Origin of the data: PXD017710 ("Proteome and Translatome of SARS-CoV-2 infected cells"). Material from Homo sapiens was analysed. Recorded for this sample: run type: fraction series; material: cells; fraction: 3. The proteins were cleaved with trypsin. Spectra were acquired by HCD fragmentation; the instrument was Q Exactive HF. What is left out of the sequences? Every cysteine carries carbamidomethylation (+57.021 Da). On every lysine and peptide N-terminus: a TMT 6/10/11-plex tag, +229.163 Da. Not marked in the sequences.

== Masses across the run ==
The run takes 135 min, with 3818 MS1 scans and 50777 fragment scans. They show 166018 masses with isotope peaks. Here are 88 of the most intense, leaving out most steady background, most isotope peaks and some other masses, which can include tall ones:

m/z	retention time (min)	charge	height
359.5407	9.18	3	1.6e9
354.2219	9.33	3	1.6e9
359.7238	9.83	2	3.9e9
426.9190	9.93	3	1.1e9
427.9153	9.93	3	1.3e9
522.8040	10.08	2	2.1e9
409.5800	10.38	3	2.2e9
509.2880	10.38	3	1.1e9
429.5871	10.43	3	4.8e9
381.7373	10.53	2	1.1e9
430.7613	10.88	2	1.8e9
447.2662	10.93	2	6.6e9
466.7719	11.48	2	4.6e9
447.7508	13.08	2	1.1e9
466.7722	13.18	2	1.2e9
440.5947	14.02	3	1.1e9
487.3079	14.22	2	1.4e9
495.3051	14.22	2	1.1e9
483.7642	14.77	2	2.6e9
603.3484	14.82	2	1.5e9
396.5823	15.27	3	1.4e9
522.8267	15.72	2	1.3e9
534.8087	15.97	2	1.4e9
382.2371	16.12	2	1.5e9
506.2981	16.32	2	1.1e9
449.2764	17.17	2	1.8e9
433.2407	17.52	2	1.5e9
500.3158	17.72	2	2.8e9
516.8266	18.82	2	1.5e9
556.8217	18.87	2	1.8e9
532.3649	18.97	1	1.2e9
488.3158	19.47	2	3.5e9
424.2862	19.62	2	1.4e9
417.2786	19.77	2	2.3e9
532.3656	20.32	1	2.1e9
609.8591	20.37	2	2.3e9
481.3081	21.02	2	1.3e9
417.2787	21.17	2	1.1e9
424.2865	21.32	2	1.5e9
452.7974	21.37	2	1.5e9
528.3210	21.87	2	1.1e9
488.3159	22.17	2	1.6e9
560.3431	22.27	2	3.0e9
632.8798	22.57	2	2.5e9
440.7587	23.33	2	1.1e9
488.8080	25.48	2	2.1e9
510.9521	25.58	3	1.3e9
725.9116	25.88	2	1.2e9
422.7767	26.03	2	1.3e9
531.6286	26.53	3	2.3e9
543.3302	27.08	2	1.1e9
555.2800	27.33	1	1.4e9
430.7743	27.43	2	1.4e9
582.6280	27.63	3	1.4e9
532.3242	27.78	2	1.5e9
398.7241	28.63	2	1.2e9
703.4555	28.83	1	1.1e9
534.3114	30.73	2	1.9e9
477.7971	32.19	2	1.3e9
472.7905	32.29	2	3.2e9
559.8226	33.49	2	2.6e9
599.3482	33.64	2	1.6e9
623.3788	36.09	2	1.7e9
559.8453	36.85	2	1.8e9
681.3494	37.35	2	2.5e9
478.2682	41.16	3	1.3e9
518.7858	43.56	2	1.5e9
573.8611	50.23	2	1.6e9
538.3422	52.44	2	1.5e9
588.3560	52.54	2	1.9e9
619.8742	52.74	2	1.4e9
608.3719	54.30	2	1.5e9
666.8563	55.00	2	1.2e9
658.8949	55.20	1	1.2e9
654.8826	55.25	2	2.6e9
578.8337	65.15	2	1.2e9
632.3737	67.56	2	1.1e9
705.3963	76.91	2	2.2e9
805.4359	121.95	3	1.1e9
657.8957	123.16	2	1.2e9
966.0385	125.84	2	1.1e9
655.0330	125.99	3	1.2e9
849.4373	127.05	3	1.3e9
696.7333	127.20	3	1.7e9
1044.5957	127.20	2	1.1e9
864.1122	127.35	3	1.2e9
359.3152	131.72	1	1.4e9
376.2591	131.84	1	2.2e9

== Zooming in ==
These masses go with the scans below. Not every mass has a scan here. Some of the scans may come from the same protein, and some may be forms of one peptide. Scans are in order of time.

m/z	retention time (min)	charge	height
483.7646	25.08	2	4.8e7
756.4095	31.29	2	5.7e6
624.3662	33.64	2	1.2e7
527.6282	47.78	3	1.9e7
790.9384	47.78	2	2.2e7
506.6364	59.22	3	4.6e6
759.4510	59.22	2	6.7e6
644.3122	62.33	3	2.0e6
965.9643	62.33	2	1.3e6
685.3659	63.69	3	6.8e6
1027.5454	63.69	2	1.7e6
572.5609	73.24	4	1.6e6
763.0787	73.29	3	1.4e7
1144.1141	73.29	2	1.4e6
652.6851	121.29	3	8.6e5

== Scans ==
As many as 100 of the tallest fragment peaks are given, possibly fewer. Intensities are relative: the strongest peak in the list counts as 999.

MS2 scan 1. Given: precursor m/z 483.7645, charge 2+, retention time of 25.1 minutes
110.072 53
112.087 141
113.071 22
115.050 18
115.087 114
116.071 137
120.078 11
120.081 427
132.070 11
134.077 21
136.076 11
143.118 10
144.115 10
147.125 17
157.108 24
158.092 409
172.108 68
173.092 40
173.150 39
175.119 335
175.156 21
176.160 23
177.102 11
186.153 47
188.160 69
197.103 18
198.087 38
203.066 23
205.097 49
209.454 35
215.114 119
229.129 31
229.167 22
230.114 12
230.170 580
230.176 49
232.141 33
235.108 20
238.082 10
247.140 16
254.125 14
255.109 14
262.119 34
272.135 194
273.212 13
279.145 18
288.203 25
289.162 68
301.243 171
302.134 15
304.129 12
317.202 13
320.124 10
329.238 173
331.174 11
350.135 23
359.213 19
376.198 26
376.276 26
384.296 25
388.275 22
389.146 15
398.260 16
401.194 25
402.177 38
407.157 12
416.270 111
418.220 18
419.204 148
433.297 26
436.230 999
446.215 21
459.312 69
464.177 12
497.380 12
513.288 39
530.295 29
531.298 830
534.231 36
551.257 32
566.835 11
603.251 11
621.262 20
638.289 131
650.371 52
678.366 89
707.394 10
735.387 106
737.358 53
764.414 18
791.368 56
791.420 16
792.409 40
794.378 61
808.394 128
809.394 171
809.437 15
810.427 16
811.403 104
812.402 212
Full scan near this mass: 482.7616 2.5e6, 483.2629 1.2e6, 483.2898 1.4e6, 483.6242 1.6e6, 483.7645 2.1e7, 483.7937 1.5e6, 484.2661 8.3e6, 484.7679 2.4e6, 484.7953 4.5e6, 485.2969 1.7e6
Proposed peptides: {"VSDFGGR": "99%"}
Protein: Replication protein A 70 kDa DNA-binding subunit (RPA1, P27694)
Identified fragments: {"y1": 175.119, "y2": 232.141, "y3": 289.162, "y4": 436.230, "y5": 551.257, "y6": 638.289, "b1": 329.238, "b2": 416.270, "b3": 531.298, "b4": 678.366, "b5": 735.387, "b6": 792.409, "y1-H2O": 157.108, "y1-NH3": 158.092, "y2-NH3": 215.114, "y3-NH3": 272.135, "y4-H2O": 418.220, "y4-NH3": 419.204, "y5-NH3": 534.231, "y6-NH3": 621.262, "b2-H2O": 398.260, "b3-H2O": 513.288, "a1": 301.243, "a2": 388.275, "a4": 650.371, "a5": 707.394, "a6": 764.414, "internal GG": 115.050, "internal FG-CO": 177.102, "internal SD": 203.066, "internal FG": 205.097, "internal FGG": 262.119, "internal DFG": 320.124, "internal SDF": 350.135, "internal SDFG": 407.157, "imm. R-NH3": 112.087, "imm. F": 120.081, "whole tag": 230.170}

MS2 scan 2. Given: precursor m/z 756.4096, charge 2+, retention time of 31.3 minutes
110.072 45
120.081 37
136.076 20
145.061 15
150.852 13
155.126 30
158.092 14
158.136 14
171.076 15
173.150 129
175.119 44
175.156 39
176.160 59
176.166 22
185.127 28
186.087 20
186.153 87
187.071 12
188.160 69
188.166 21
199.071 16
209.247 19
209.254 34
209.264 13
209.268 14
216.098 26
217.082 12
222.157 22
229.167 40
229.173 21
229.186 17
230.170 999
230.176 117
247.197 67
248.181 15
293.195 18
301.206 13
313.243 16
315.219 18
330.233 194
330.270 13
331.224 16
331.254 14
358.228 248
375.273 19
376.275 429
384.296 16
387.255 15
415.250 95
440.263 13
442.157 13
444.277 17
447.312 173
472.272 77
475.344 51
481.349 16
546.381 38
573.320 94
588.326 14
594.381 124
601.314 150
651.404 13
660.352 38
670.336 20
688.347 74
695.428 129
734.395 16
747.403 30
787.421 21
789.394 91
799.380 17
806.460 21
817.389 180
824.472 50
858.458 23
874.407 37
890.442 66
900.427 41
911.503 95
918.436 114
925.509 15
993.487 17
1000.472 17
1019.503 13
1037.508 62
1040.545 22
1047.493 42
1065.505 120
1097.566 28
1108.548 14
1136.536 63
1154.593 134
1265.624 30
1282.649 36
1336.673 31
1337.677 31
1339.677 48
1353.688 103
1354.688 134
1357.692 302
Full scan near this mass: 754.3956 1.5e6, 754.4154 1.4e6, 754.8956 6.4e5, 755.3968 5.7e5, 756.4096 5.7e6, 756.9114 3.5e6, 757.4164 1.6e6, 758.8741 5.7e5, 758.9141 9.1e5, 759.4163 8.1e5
Proposed peptides: {"QGGESETFAK": "99%"}
Protein: Mothers against decapentaplegic homolog 4 (SMAD4, Q13485)
Identified fragments: {"y1": 376.275, "y2": 447.312, "y3": 594.381, "y4": 695.428, "y5": 824.472, "y6": 911.503, "y7": 1040.545, "y8": 1097.566, "y9": 1154.593, "b1": 358.228, "b2": 415.250, "b3": 472.272, "b4": 601.314, "b5": 688.347, "b6": 817.389, "b7": 918.436, "b8": 1065.505, "b9": 1136.536, "y5-H2O": 806.460, "b5-H2O": 670.336, "b6-H2O": 799.380, "b7-H2O": 900.427, "b8-H2O": 1047.493, "a1": 330.233, "a2": 387.255, "a3": 444.277, "a4": 573.320, "a5": 660.352, "a6": 789.394, "a7": 890.442, "a8": 1037.508, "a9": 1108.548, "p-H2O^2": 747.403, "internal GE": 187.071, "internal ES-H2O": 199.071, "internal ES": 217.082, "imm. F": 120.081, "whole tag": 230.170}

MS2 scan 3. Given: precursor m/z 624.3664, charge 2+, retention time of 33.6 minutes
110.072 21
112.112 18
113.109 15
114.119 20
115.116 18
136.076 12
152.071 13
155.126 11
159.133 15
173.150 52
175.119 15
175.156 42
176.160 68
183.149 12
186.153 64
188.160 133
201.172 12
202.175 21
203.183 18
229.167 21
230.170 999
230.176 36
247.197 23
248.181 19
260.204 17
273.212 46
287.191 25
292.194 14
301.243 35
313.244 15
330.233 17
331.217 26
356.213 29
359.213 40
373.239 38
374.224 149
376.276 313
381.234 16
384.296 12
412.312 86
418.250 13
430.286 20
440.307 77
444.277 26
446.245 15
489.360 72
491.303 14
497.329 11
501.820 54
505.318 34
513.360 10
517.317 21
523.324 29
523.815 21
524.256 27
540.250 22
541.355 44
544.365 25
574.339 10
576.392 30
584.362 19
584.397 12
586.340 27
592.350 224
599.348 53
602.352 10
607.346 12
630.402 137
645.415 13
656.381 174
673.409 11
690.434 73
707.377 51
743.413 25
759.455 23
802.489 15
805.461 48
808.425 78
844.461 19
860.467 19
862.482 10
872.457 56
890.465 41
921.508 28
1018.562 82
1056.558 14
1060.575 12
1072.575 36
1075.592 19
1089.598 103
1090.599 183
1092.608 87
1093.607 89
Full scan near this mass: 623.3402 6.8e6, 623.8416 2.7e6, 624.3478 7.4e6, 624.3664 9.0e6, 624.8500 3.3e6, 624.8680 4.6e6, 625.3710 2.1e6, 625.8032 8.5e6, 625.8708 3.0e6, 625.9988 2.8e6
Proposed peptides: {"PLTDSEK": "99%"}
Protein: Glycogen phosphorylase, brain form (PYGB, P11216)
Identified fragments: {"y1": 376.276, "y2": 505.318, "y3": 592.350, "y4": 707.377, "y5": 808.425, "y6": 921.508, "b2": 440.307, "b3": 541.355, "b4": 656.381, "b5": 743.413, "b6": 872.457, "y3-H2O": 574.339, "a2": 412.312, "a3": 513.360, "a6": 844.461, "whole tag": 230.170}

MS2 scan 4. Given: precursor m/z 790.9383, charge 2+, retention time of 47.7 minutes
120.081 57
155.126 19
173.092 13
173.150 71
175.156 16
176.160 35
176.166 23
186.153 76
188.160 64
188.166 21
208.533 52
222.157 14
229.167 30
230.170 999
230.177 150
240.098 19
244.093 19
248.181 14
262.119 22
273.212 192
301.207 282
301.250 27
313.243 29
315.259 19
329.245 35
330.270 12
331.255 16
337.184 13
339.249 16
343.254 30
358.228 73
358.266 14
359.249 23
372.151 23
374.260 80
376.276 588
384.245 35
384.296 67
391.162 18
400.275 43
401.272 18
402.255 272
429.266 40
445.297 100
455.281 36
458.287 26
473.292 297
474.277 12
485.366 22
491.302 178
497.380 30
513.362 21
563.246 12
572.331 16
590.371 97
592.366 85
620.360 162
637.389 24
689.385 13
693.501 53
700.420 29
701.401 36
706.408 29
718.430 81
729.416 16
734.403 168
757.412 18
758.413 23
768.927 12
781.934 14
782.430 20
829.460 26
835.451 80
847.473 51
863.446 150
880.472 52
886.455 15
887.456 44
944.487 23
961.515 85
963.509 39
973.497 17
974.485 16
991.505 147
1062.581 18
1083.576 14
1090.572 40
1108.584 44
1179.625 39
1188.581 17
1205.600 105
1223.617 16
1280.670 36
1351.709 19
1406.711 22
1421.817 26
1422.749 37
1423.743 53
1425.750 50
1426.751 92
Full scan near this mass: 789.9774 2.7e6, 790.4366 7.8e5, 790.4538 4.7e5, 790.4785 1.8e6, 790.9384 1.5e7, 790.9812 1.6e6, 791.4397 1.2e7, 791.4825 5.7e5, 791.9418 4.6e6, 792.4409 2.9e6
Proposed peptides: {"ATAFNEQVDK": "99%"}
Protein: Replication protein A 70 kDa DNA-binding subunit (RPA1, P27694)
Identified fragments: {"y1": 376.276, "y2": 491.302, "y3": 590.371, "y4": 718.430, "y5": 847.473, "y6": 961.515, "y7": 1108.584, "y8": 1179.625, "y9": 1280.670, "b1": 301.207, "b2": 402.255, "b3": 473.292, "b4": 620.360, "b5": 734.403, "b6": 863.446, "b7": 991.505, "b8": 1090.572, "b9": 1205.600, "y1-H2O": 358.266, "y1-NH3": 359.249, "y2-NH3": 474.277, "y4-H2O": 700.420, "y4-NH3": 701.401, "y5-H2O": 829.460, "y6-NH3": 944.487, "b2-H2O": 384.245, "b3-H2O": 455.281, "b7-H2O": 973.497, "b7-NH3": 974.485, "b9-NH3": 1188.581, "a1": 273.212, "a2": 374.260, "a3": 445.297, "a4": 592.366, "a5": 706.408, "a6": 835.451, "a7": 963.509, "a8": 1062.581, "p-H2O^2": 781.934, "p-NH3^2": 782.430, "internal TA": 173.092, "internal NE": 244.093, "internal FN": 262.119, "internal NEQ": 372.151, "internal FNE": 391.162, "imm. F": 120.081, "whole tag": 230.170}

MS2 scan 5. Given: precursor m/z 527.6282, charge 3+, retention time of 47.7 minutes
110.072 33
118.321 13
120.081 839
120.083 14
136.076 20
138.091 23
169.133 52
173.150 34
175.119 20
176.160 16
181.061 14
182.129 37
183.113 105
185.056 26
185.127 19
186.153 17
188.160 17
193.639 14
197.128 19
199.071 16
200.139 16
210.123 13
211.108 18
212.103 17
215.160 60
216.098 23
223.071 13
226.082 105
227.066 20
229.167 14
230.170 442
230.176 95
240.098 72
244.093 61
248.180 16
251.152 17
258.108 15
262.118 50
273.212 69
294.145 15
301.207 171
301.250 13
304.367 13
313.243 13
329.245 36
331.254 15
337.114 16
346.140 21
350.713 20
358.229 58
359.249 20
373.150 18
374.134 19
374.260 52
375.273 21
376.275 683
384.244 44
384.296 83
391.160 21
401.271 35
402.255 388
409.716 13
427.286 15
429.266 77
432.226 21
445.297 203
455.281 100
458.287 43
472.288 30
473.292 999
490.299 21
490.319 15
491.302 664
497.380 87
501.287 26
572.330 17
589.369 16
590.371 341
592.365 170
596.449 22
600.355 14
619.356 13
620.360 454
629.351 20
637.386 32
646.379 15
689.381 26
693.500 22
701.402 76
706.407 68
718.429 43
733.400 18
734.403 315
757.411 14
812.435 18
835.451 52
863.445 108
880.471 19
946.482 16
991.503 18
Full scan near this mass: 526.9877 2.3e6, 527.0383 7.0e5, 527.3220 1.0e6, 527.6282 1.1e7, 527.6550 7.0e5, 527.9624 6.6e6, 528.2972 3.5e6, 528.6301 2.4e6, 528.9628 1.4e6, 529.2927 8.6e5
Same neutral mass as scan 4, in a different charge state and at about the same time. The peaks in common include that scan's b4, b5, b6, b7, y1, y2, y3 and y4.
Proposed peptides: {"ATAFNEQVDK": "99%"}
Protein: Replication protein A 70 kDa DNA-binding subunit (RPA1, P27694)
Identified fragments: {"y1": 376.275, "y2": 491.302, "y3": 590.371, "y4": 718.429, "b1": 301.207, "b2": 402.255, "b3": 473.292, "b4": 620.360, "b5": 734.403, "b6": 863.445, "b7": 991.503, "y1-NH3": 359.249, "y4-NH3": 701.402, "y4-H2O^2": 350.713, "b2-H2O": 384.244, "b3-H2O": 455.281, "a1": 273.212, "a2": 374.260, "a3": 445.297, "a4": 592.365, "a5": 706.407, "a6": 835.451, "internal NE-CO": 216.098, "internal NE-H2O": 226.082, "internal EQ-H2O": 240.098, "internal NE": 244.093, "internal EQ": 258.108, "internal FN": 262.118, "internal FNE-H2O": 373.150, "internal FNE": 391.160, "imm. F": 120.081, "whole tag": 230.170}

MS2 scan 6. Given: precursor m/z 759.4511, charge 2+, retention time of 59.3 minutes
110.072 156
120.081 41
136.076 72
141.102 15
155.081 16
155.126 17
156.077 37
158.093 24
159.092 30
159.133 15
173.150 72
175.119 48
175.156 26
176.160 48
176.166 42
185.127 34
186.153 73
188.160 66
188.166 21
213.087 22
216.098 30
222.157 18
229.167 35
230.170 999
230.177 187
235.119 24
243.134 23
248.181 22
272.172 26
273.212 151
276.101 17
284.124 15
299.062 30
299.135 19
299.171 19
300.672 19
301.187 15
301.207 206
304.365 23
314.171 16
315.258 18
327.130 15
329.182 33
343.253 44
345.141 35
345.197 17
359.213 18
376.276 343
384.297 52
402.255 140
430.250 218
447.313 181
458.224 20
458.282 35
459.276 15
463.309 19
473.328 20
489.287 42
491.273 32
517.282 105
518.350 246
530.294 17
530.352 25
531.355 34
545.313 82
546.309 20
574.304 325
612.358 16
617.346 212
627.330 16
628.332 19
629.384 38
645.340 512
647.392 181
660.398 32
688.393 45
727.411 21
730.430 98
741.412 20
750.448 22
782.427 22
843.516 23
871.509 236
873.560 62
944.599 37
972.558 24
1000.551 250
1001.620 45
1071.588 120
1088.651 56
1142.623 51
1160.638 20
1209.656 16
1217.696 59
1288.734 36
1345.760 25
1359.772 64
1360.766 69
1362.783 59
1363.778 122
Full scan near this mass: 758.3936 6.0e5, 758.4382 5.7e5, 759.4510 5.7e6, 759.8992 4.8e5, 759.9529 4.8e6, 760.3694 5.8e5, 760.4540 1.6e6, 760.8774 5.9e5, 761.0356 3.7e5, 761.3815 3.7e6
Proposed peptides: {"AESGALIEAAK": "99%"}
Protein: CCR4-NOT transcription complex subunit 10 (CNOT10, Q9H9A5)
Identified fragments: {"y1": 376.276, "y2": 447.313, "y3": 518.350, "y4": 647.392, "y6": 873.560, "y7": 944.599, "y8": 1001.620, "y9": 1088.651, "y10": 1217.696, "b1": 301.207, "b2": 430.250, "b3": 517.282, "b4": 574.304, "b5": 645.340, "b7": 871.509, "b8": 1000.551, "b9": 1071.588, "b10": 1142.623, "y4-H2O": 629.384, "b5-H2O": 627.330, "a1": 273.212, "a2": 402.255, "a3": 489.287, "a4": 546.309, "a5": 617.346, "a7": 843.516, "a8": 972.558, "p-H2O^2": 750.448, "internal AL": 185.127, "internal SGA": 216.098, "internal IE": 243.134, "internal IEA": 314.171, "internal SGAL": 329.182, "internal ESGA": 345.141, "whole tag": 230.170}

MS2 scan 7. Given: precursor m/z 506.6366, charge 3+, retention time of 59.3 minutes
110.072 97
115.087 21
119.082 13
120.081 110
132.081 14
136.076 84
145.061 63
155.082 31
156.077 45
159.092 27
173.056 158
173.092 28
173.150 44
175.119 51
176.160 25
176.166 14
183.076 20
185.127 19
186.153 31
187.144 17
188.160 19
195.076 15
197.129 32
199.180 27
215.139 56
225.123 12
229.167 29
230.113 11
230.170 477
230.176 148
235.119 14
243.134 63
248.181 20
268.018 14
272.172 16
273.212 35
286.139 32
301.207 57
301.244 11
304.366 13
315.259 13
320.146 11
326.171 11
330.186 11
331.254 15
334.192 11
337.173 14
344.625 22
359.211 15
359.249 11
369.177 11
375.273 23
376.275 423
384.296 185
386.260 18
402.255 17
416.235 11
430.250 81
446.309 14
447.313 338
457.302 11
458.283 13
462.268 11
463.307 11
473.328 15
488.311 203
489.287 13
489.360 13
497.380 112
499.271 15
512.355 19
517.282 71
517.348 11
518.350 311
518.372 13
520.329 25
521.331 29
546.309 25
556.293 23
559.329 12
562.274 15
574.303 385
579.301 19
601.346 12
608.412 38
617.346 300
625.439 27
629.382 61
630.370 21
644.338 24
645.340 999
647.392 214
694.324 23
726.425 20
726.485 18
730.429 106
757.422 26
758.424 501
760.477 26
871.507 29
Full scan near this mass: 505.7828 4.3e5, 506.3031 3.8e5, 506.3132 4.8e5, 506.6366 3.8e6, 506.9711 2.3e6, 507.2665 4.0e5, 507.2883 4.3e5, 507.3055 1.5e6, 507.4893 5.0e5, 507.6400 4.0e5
Same neutral mass as scan 6, at another charge and at about the same time. Recurring here: scan 6's b3, b4, b5, b7, y1, y2, y3 and y4.
Proposed peptides: {"AESGALIEAAK": "99%"}
Protein: CCR4-NOT transcription complex subunit 10 (CNOT10, Q9H9A5)
Identified fragments: {"y1": 376.275, "y2": 447.313, "y3": 518.350, "y4": 647.392, "y5": 760.477, "b1": 301.207, "b2": 430.250, "b3": 517.282, "b4": 574.303, "b5": 645.340, "b6": 758.424, "b7": 871.507, "y1-NH3": 359.249, "y4-H2O": 629.382, "y4-NH3": 630.370, "b3-H2O": 499.271, "b4-H2O": 556.293, "a1": 273.212, "a2": 402.255, "a3": 489.287, "a4": 546.309, "a5": 617.346, "a6": 730.429, "internal SG": 145.061, "internal AL": 185.127, "internal IE-CO": 215.139, "internal IE-H2O": 225.123, "internal IE": 243.134, "whole tag": 230.170}

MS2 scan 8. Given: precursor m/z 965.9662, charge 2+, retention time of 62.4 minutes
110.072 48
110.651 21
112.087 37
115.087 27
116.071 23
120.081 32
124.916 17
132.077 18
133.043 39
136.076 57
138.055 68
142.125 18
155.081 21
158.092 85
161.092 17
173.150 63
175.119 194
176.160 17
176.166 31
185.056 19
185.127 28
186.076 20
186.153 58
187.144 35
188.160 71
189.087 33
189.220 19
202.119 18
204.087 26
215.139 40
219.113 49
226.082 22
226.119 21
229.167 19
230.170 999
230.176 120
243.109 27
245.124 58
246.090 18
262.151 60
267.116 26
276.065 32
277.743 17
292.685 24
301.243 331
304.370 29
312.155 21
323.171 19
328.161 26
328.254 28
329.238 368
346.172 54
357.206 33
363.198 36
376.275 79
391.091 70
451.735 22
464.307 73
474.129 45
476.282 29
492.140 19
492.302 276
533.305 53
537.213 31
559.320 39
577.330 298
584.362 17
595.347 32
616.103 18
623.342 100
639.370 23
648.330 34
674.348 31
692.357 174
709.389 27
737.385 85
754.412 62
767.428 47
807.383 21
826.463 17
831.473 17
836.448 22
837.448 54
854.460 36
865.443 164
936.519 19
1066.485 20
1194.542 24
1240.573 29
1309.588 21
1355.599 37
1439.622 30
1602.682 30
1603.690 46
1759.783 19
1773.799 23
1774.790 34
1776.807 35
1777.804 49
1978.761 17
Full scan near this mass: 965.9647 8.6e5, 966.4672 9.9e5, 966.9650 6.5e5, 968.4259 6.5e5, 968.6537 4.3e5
Proposed peptides: {"VYMNQVCDDTITSR": "99%"}
Protein: Armadillo repeat-containing X-linked protein 3 (ARMCX3, Q9UH62)
Identified fragments: {"y1": 175.119, "y2": 262.151, "y3": 363.198, "y4": 476.282, "y5": 577.330, "y6": 692.357, "y7": 807.383, "y9": 1066.485, "y10": 1194.542, "y12": 1439.622, "y13": 1602.682, "b1": 329.238, "b2": 492.302, "b3": 623.342, "b4": 737.385, "b5": 865.443, "y1-NH3": 158.092, "y2-NH3": 245.124, "y3-NH3": 346.172, "y5-H2O": 559.320, "y6-H2O": 674.348, "a1": 301.243, "a2": 464.307, "a3": 595.347, "a4": 709.389, "a5": 837.448, "internal TS-CO": 161.092, "internal TI-CO": 187.144, "internal TS": 189.087, "internal TI": 215.139, "internal NQ": 243.109, "internal MN": 246.090, "internal CD": 276.065, "internal CDD": 391.091, "internal CDDT": 492.140, "internal YMNQ": 537.213, "imm. R-NH3": 112.087, "imm. C(cam)": 133.043, "imm. Y": 136.076, "whole tag": 230.170, "y13 13C": 1603.690}

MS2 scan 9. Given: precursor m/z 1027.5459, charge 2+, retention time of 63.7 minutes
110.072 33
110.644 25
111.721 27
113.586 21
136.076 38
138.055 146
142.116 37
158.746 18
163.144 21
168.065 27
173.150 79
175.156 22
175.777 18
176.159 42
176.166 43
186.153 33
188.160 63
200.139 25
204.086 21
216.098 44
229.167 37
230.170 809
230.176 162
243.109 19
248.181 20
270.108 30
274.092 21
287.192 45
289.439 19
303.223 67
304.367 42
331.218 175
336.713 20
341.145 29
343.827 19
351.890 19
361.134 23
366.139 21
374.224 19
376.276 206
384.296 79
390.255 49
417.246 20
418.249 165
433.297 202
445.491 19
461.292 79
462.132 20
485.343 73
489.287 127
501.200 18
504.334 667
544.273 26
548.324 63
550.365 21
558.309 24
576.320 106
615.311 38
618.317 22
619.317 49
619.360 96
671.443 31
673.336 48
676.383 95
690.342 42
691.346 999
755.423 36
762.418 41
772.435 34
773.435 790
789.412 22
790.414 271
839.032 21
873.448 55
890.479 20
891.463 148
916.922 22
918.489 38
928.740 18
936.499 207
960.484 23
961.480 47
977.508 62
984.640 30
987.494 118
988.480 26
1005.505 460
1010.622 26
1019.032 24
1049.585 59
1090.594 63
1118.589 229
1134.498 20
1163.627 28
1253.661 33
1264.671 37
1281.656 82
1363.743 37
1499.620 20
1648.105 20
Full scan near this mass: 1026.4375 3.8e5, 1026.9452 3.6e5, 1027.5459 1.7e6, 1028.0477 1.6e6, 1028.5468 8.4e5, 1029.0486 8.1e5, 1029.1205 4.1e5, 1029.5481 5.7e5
Proposed peptides: {"TSASDVTNIYPGDAGK": "99%"}
Protein: Rab3 GTPase-activating protein catalytic subunit (RAB3GAP1, Q15042)
Identified fragments: {"y1": 376.276, "y2": 433.297, "y3": 504.334, "y4": 619.360, "y5": 676.383, "y6": 773.435, "y7": 936.499, "y8": 1049.585, "y9": 1163.627, "y10": 1264.671, "y11": 1363.743, "b1": 331.218, "b2": 418.249, "b3": 489.287, "b4": 576.320, "b5": 691.346, "b6": 790.414, "b7": 891.463, "b8": 1005.505, "b9": 1118.589, "b10": 1281.656, "y6-H2O": 755.423, "y7-H2O": 918.489, "b4-H2O": 558.309, "b5-H2O": 673.336, "b7-H2O": 873.448, "b8-H2O": 987.494, "b8-NH3": 988.480, "a1": 303.223, "a2": 390.255, "a3": 461.292, "a4": 548.324, "a6": 762.418, "a8": 977.508, "a9": 1090.594, "a10": 1253.661, "p-NH3^2": 1019.032, "internal TN": 216.098, "internal PGD": 270.108, "internal PGDA": 341.145, "internal SASD": 361.134, "imm. Y": 136.076, "whole tag": 230.170}

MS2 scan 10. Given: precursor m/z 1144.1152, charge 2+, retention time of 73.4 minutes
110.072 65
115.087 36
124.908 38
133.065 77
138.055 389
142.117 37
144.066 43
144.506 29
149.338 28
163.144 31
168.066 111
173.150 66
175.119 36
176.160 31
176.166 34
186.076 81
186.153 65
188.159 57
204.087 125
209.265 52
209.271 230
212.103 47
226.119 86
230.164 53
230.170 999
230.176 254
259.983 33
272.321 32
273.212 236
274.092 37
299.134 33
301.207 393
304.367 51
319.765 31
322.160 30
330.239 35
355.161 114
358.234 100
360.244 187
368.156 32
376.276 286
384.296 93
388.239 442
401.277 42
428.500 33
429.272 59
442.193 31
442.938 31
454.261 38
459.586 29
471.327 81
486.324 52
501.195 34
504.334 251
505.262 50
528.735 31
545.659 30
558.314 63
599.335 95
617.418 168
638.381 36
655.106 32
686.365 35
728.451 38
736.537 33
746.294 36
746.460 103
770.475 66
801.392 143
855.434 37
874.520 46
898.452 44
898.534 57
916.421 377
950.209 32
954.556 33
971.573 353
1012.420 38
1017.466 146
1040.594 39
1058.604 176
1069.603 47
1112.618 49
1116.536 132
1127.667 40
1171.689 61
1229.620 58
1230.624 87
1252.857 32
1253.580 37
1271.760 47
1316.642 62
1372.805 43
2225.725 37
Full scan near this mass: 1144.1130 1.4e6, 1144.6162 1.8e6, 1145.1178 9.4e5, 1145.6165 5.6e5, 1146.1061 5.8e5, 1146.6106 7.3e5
Proposed peptides: {"ASPNSDDTVLSPQELQK": "99%"}
Protein: Armadillo repeat-containing X-linked protein 3 (ARMCX3, Q9UH62)
Identified fragments: {"y1": 376.276, "y2": 504.334, "y3": 617.418, "y4": 746.460, "y5": 874.520, "y6": 971.573, "y7": 1058.604, "y8": 1171.689, "b1": 301.207, "b2": 388.239, "b4": 599.335, "b5": 686.365, "b6": 801.392, "b7": 916.421, "b8": 1017.466, "b9": 1116.536, "b10": 1229.620, "b11": 1316.642, "y2-H2O": 486.324, "y4-H2O": 728.451, "y7-H2O": 1040.594, "a1": 273.212, "a2": 360.244, "internal PN": 212.103, "internal PQ": 226.119, "internal SPN": 299.134, "internal PQE": 355.161, "internal SPQE": 442.193, "whole tag": 230.170, "b10 13C": 1230.624}

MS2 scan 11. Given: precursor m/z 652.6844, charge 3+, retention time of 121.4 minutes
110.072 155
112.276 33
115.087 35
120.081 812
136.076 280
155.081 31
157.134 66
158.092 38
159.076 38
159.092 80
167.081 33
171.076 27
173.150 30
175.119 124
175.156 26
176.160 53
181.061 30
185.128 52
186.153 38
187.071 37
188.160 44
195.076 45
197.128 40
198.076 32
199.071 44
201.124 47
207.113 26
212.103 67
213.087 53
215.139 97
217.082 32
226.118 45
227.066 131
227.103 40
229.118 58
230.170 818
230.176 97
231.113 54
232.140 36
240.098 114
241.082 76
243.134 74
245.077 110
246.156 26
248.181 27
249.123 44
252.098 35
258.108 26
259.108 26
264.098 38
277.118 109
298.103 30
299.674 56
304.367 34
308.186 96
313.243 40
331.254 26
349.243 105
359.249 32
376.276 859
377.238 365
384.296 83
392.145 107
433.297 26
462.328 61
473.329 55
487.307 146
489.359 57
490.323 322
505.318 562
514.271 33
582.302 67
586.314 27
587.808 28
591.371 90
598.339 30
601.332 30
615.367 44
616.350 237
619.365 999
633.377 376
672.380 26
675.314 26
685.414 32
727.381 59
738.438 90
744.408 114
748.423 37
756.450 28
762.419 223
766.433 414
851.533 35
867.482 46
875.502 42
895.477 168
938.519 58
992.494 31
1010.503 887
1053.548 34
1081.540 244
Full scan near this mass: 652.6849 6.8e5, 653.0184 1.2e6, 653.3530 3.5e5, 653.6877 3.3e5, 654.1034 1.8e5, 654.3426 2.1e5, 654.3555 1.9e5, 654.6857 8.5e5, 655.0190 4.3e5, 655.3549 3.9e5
Proposed peptides: {"FIEFEDALEQEK": "99%"}
Protein: C-Jun-amino-terminal kinase-interacting protein 3 (MAPK8IP3, Q9UPT6)
Identified fragments: {"y1": 376.276, "y2": 505.318, "y3": 633.377, "y4": 762.419, "y5": 875.502, "b1": 377.238, "b2": 490.323, "b3": 619.365, "b4": 766.433, "b5": 895.477, "b6": 1010.503, "b7": 1081.540, "y1-NH3": 359.249, "y2-H2O": 487.307, "y3-H2O": 615.367, "y3-NH3": 616.350, "y3-H2O^2": 308.186, "y4-H2O": 744.408, "b4-H2O": 748.423, "b6-H2O": 992.494, "a1": 349.243, "a2": 462.328, "a3": 591.371, "a4": 738.438, "a5": 867.482, "a7": 1053.548, "internal AL-CO": 157.134, "internal DA-CO": 159.076, "internal AL": 185.128, "internal DA": 187.071, "internal IE-CO": 215.139, "internal ED-CO": 217.082, "internal ED-H2O": 227.066, "internal EQ-H2O": 240.098, "internal IE": 243.134, "internal ED": 245.077, "internal EF-CO": 249.123, "internal EQ": 258.108, "internal EF-H2O": 259.108, "internal EF": 277.118, "internal FED": 392.145, "imm. F": 120.081, "whole tag": 230.170}

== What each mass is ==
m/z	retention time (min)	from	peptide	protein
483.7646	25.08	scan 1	VSDFGGR	RPA1
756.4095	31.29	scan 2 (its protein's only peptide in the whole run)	QGGESETFAK	SMAD4 (rests on one peptide)
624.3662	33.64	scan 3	PLTDSEK	PYGB
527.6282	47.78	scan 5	ATAFNEQVDK	RPA1
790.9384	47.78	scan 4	ATAFNEQVDK	RPA1
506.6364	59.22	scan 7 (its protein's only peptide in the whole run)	AESGALIEAAK	CNOT10 (rests on one peptide)
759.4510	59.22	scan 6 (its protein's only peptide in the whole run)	AESGALIEAAK	CNOT10 (rests on one peptide)
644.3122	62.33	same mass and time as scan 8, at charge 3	VYMNQVCDDTITSR	ARMCX3
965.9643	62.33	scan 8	VYMNQVCDDTITSR	ARMCX3
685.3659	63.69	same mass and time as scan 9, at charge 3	TSASDVTNIYPGDAGK	RAB3GAP1
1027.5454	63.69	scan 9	TSASDVTNIYPGDAGK	RAB3GAP1
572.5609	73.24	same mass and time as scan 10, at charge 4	ASPNSDDTVLSPQELQK	ARMCX3
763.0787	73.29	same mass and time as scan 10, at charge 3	ASPNSDDTVLSPQELQK	ARMCX3
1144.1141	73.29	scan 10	ASPNSDDTVLSPQELQK	ARMCX3
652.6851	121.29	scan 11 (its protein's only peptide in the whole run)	FIEFEDALEQEK	MAPK8IP3 (rests on one peptide)

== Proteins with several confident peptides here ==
- Scans 1, 4 and 5: 2 peptides of Replication protein A 70 kDa DNA-binding subunit (RPA1, P27694). These scans cover residues 235-244 and 383-389 of its 616 residues.
- Scans 8 and 10: 2 peptides of Armadillo repeat-containing X-linked protein 3 (ARMCX3, Q9UH62). These scans cover residues 109-125 and 202-215 of its 379 residues.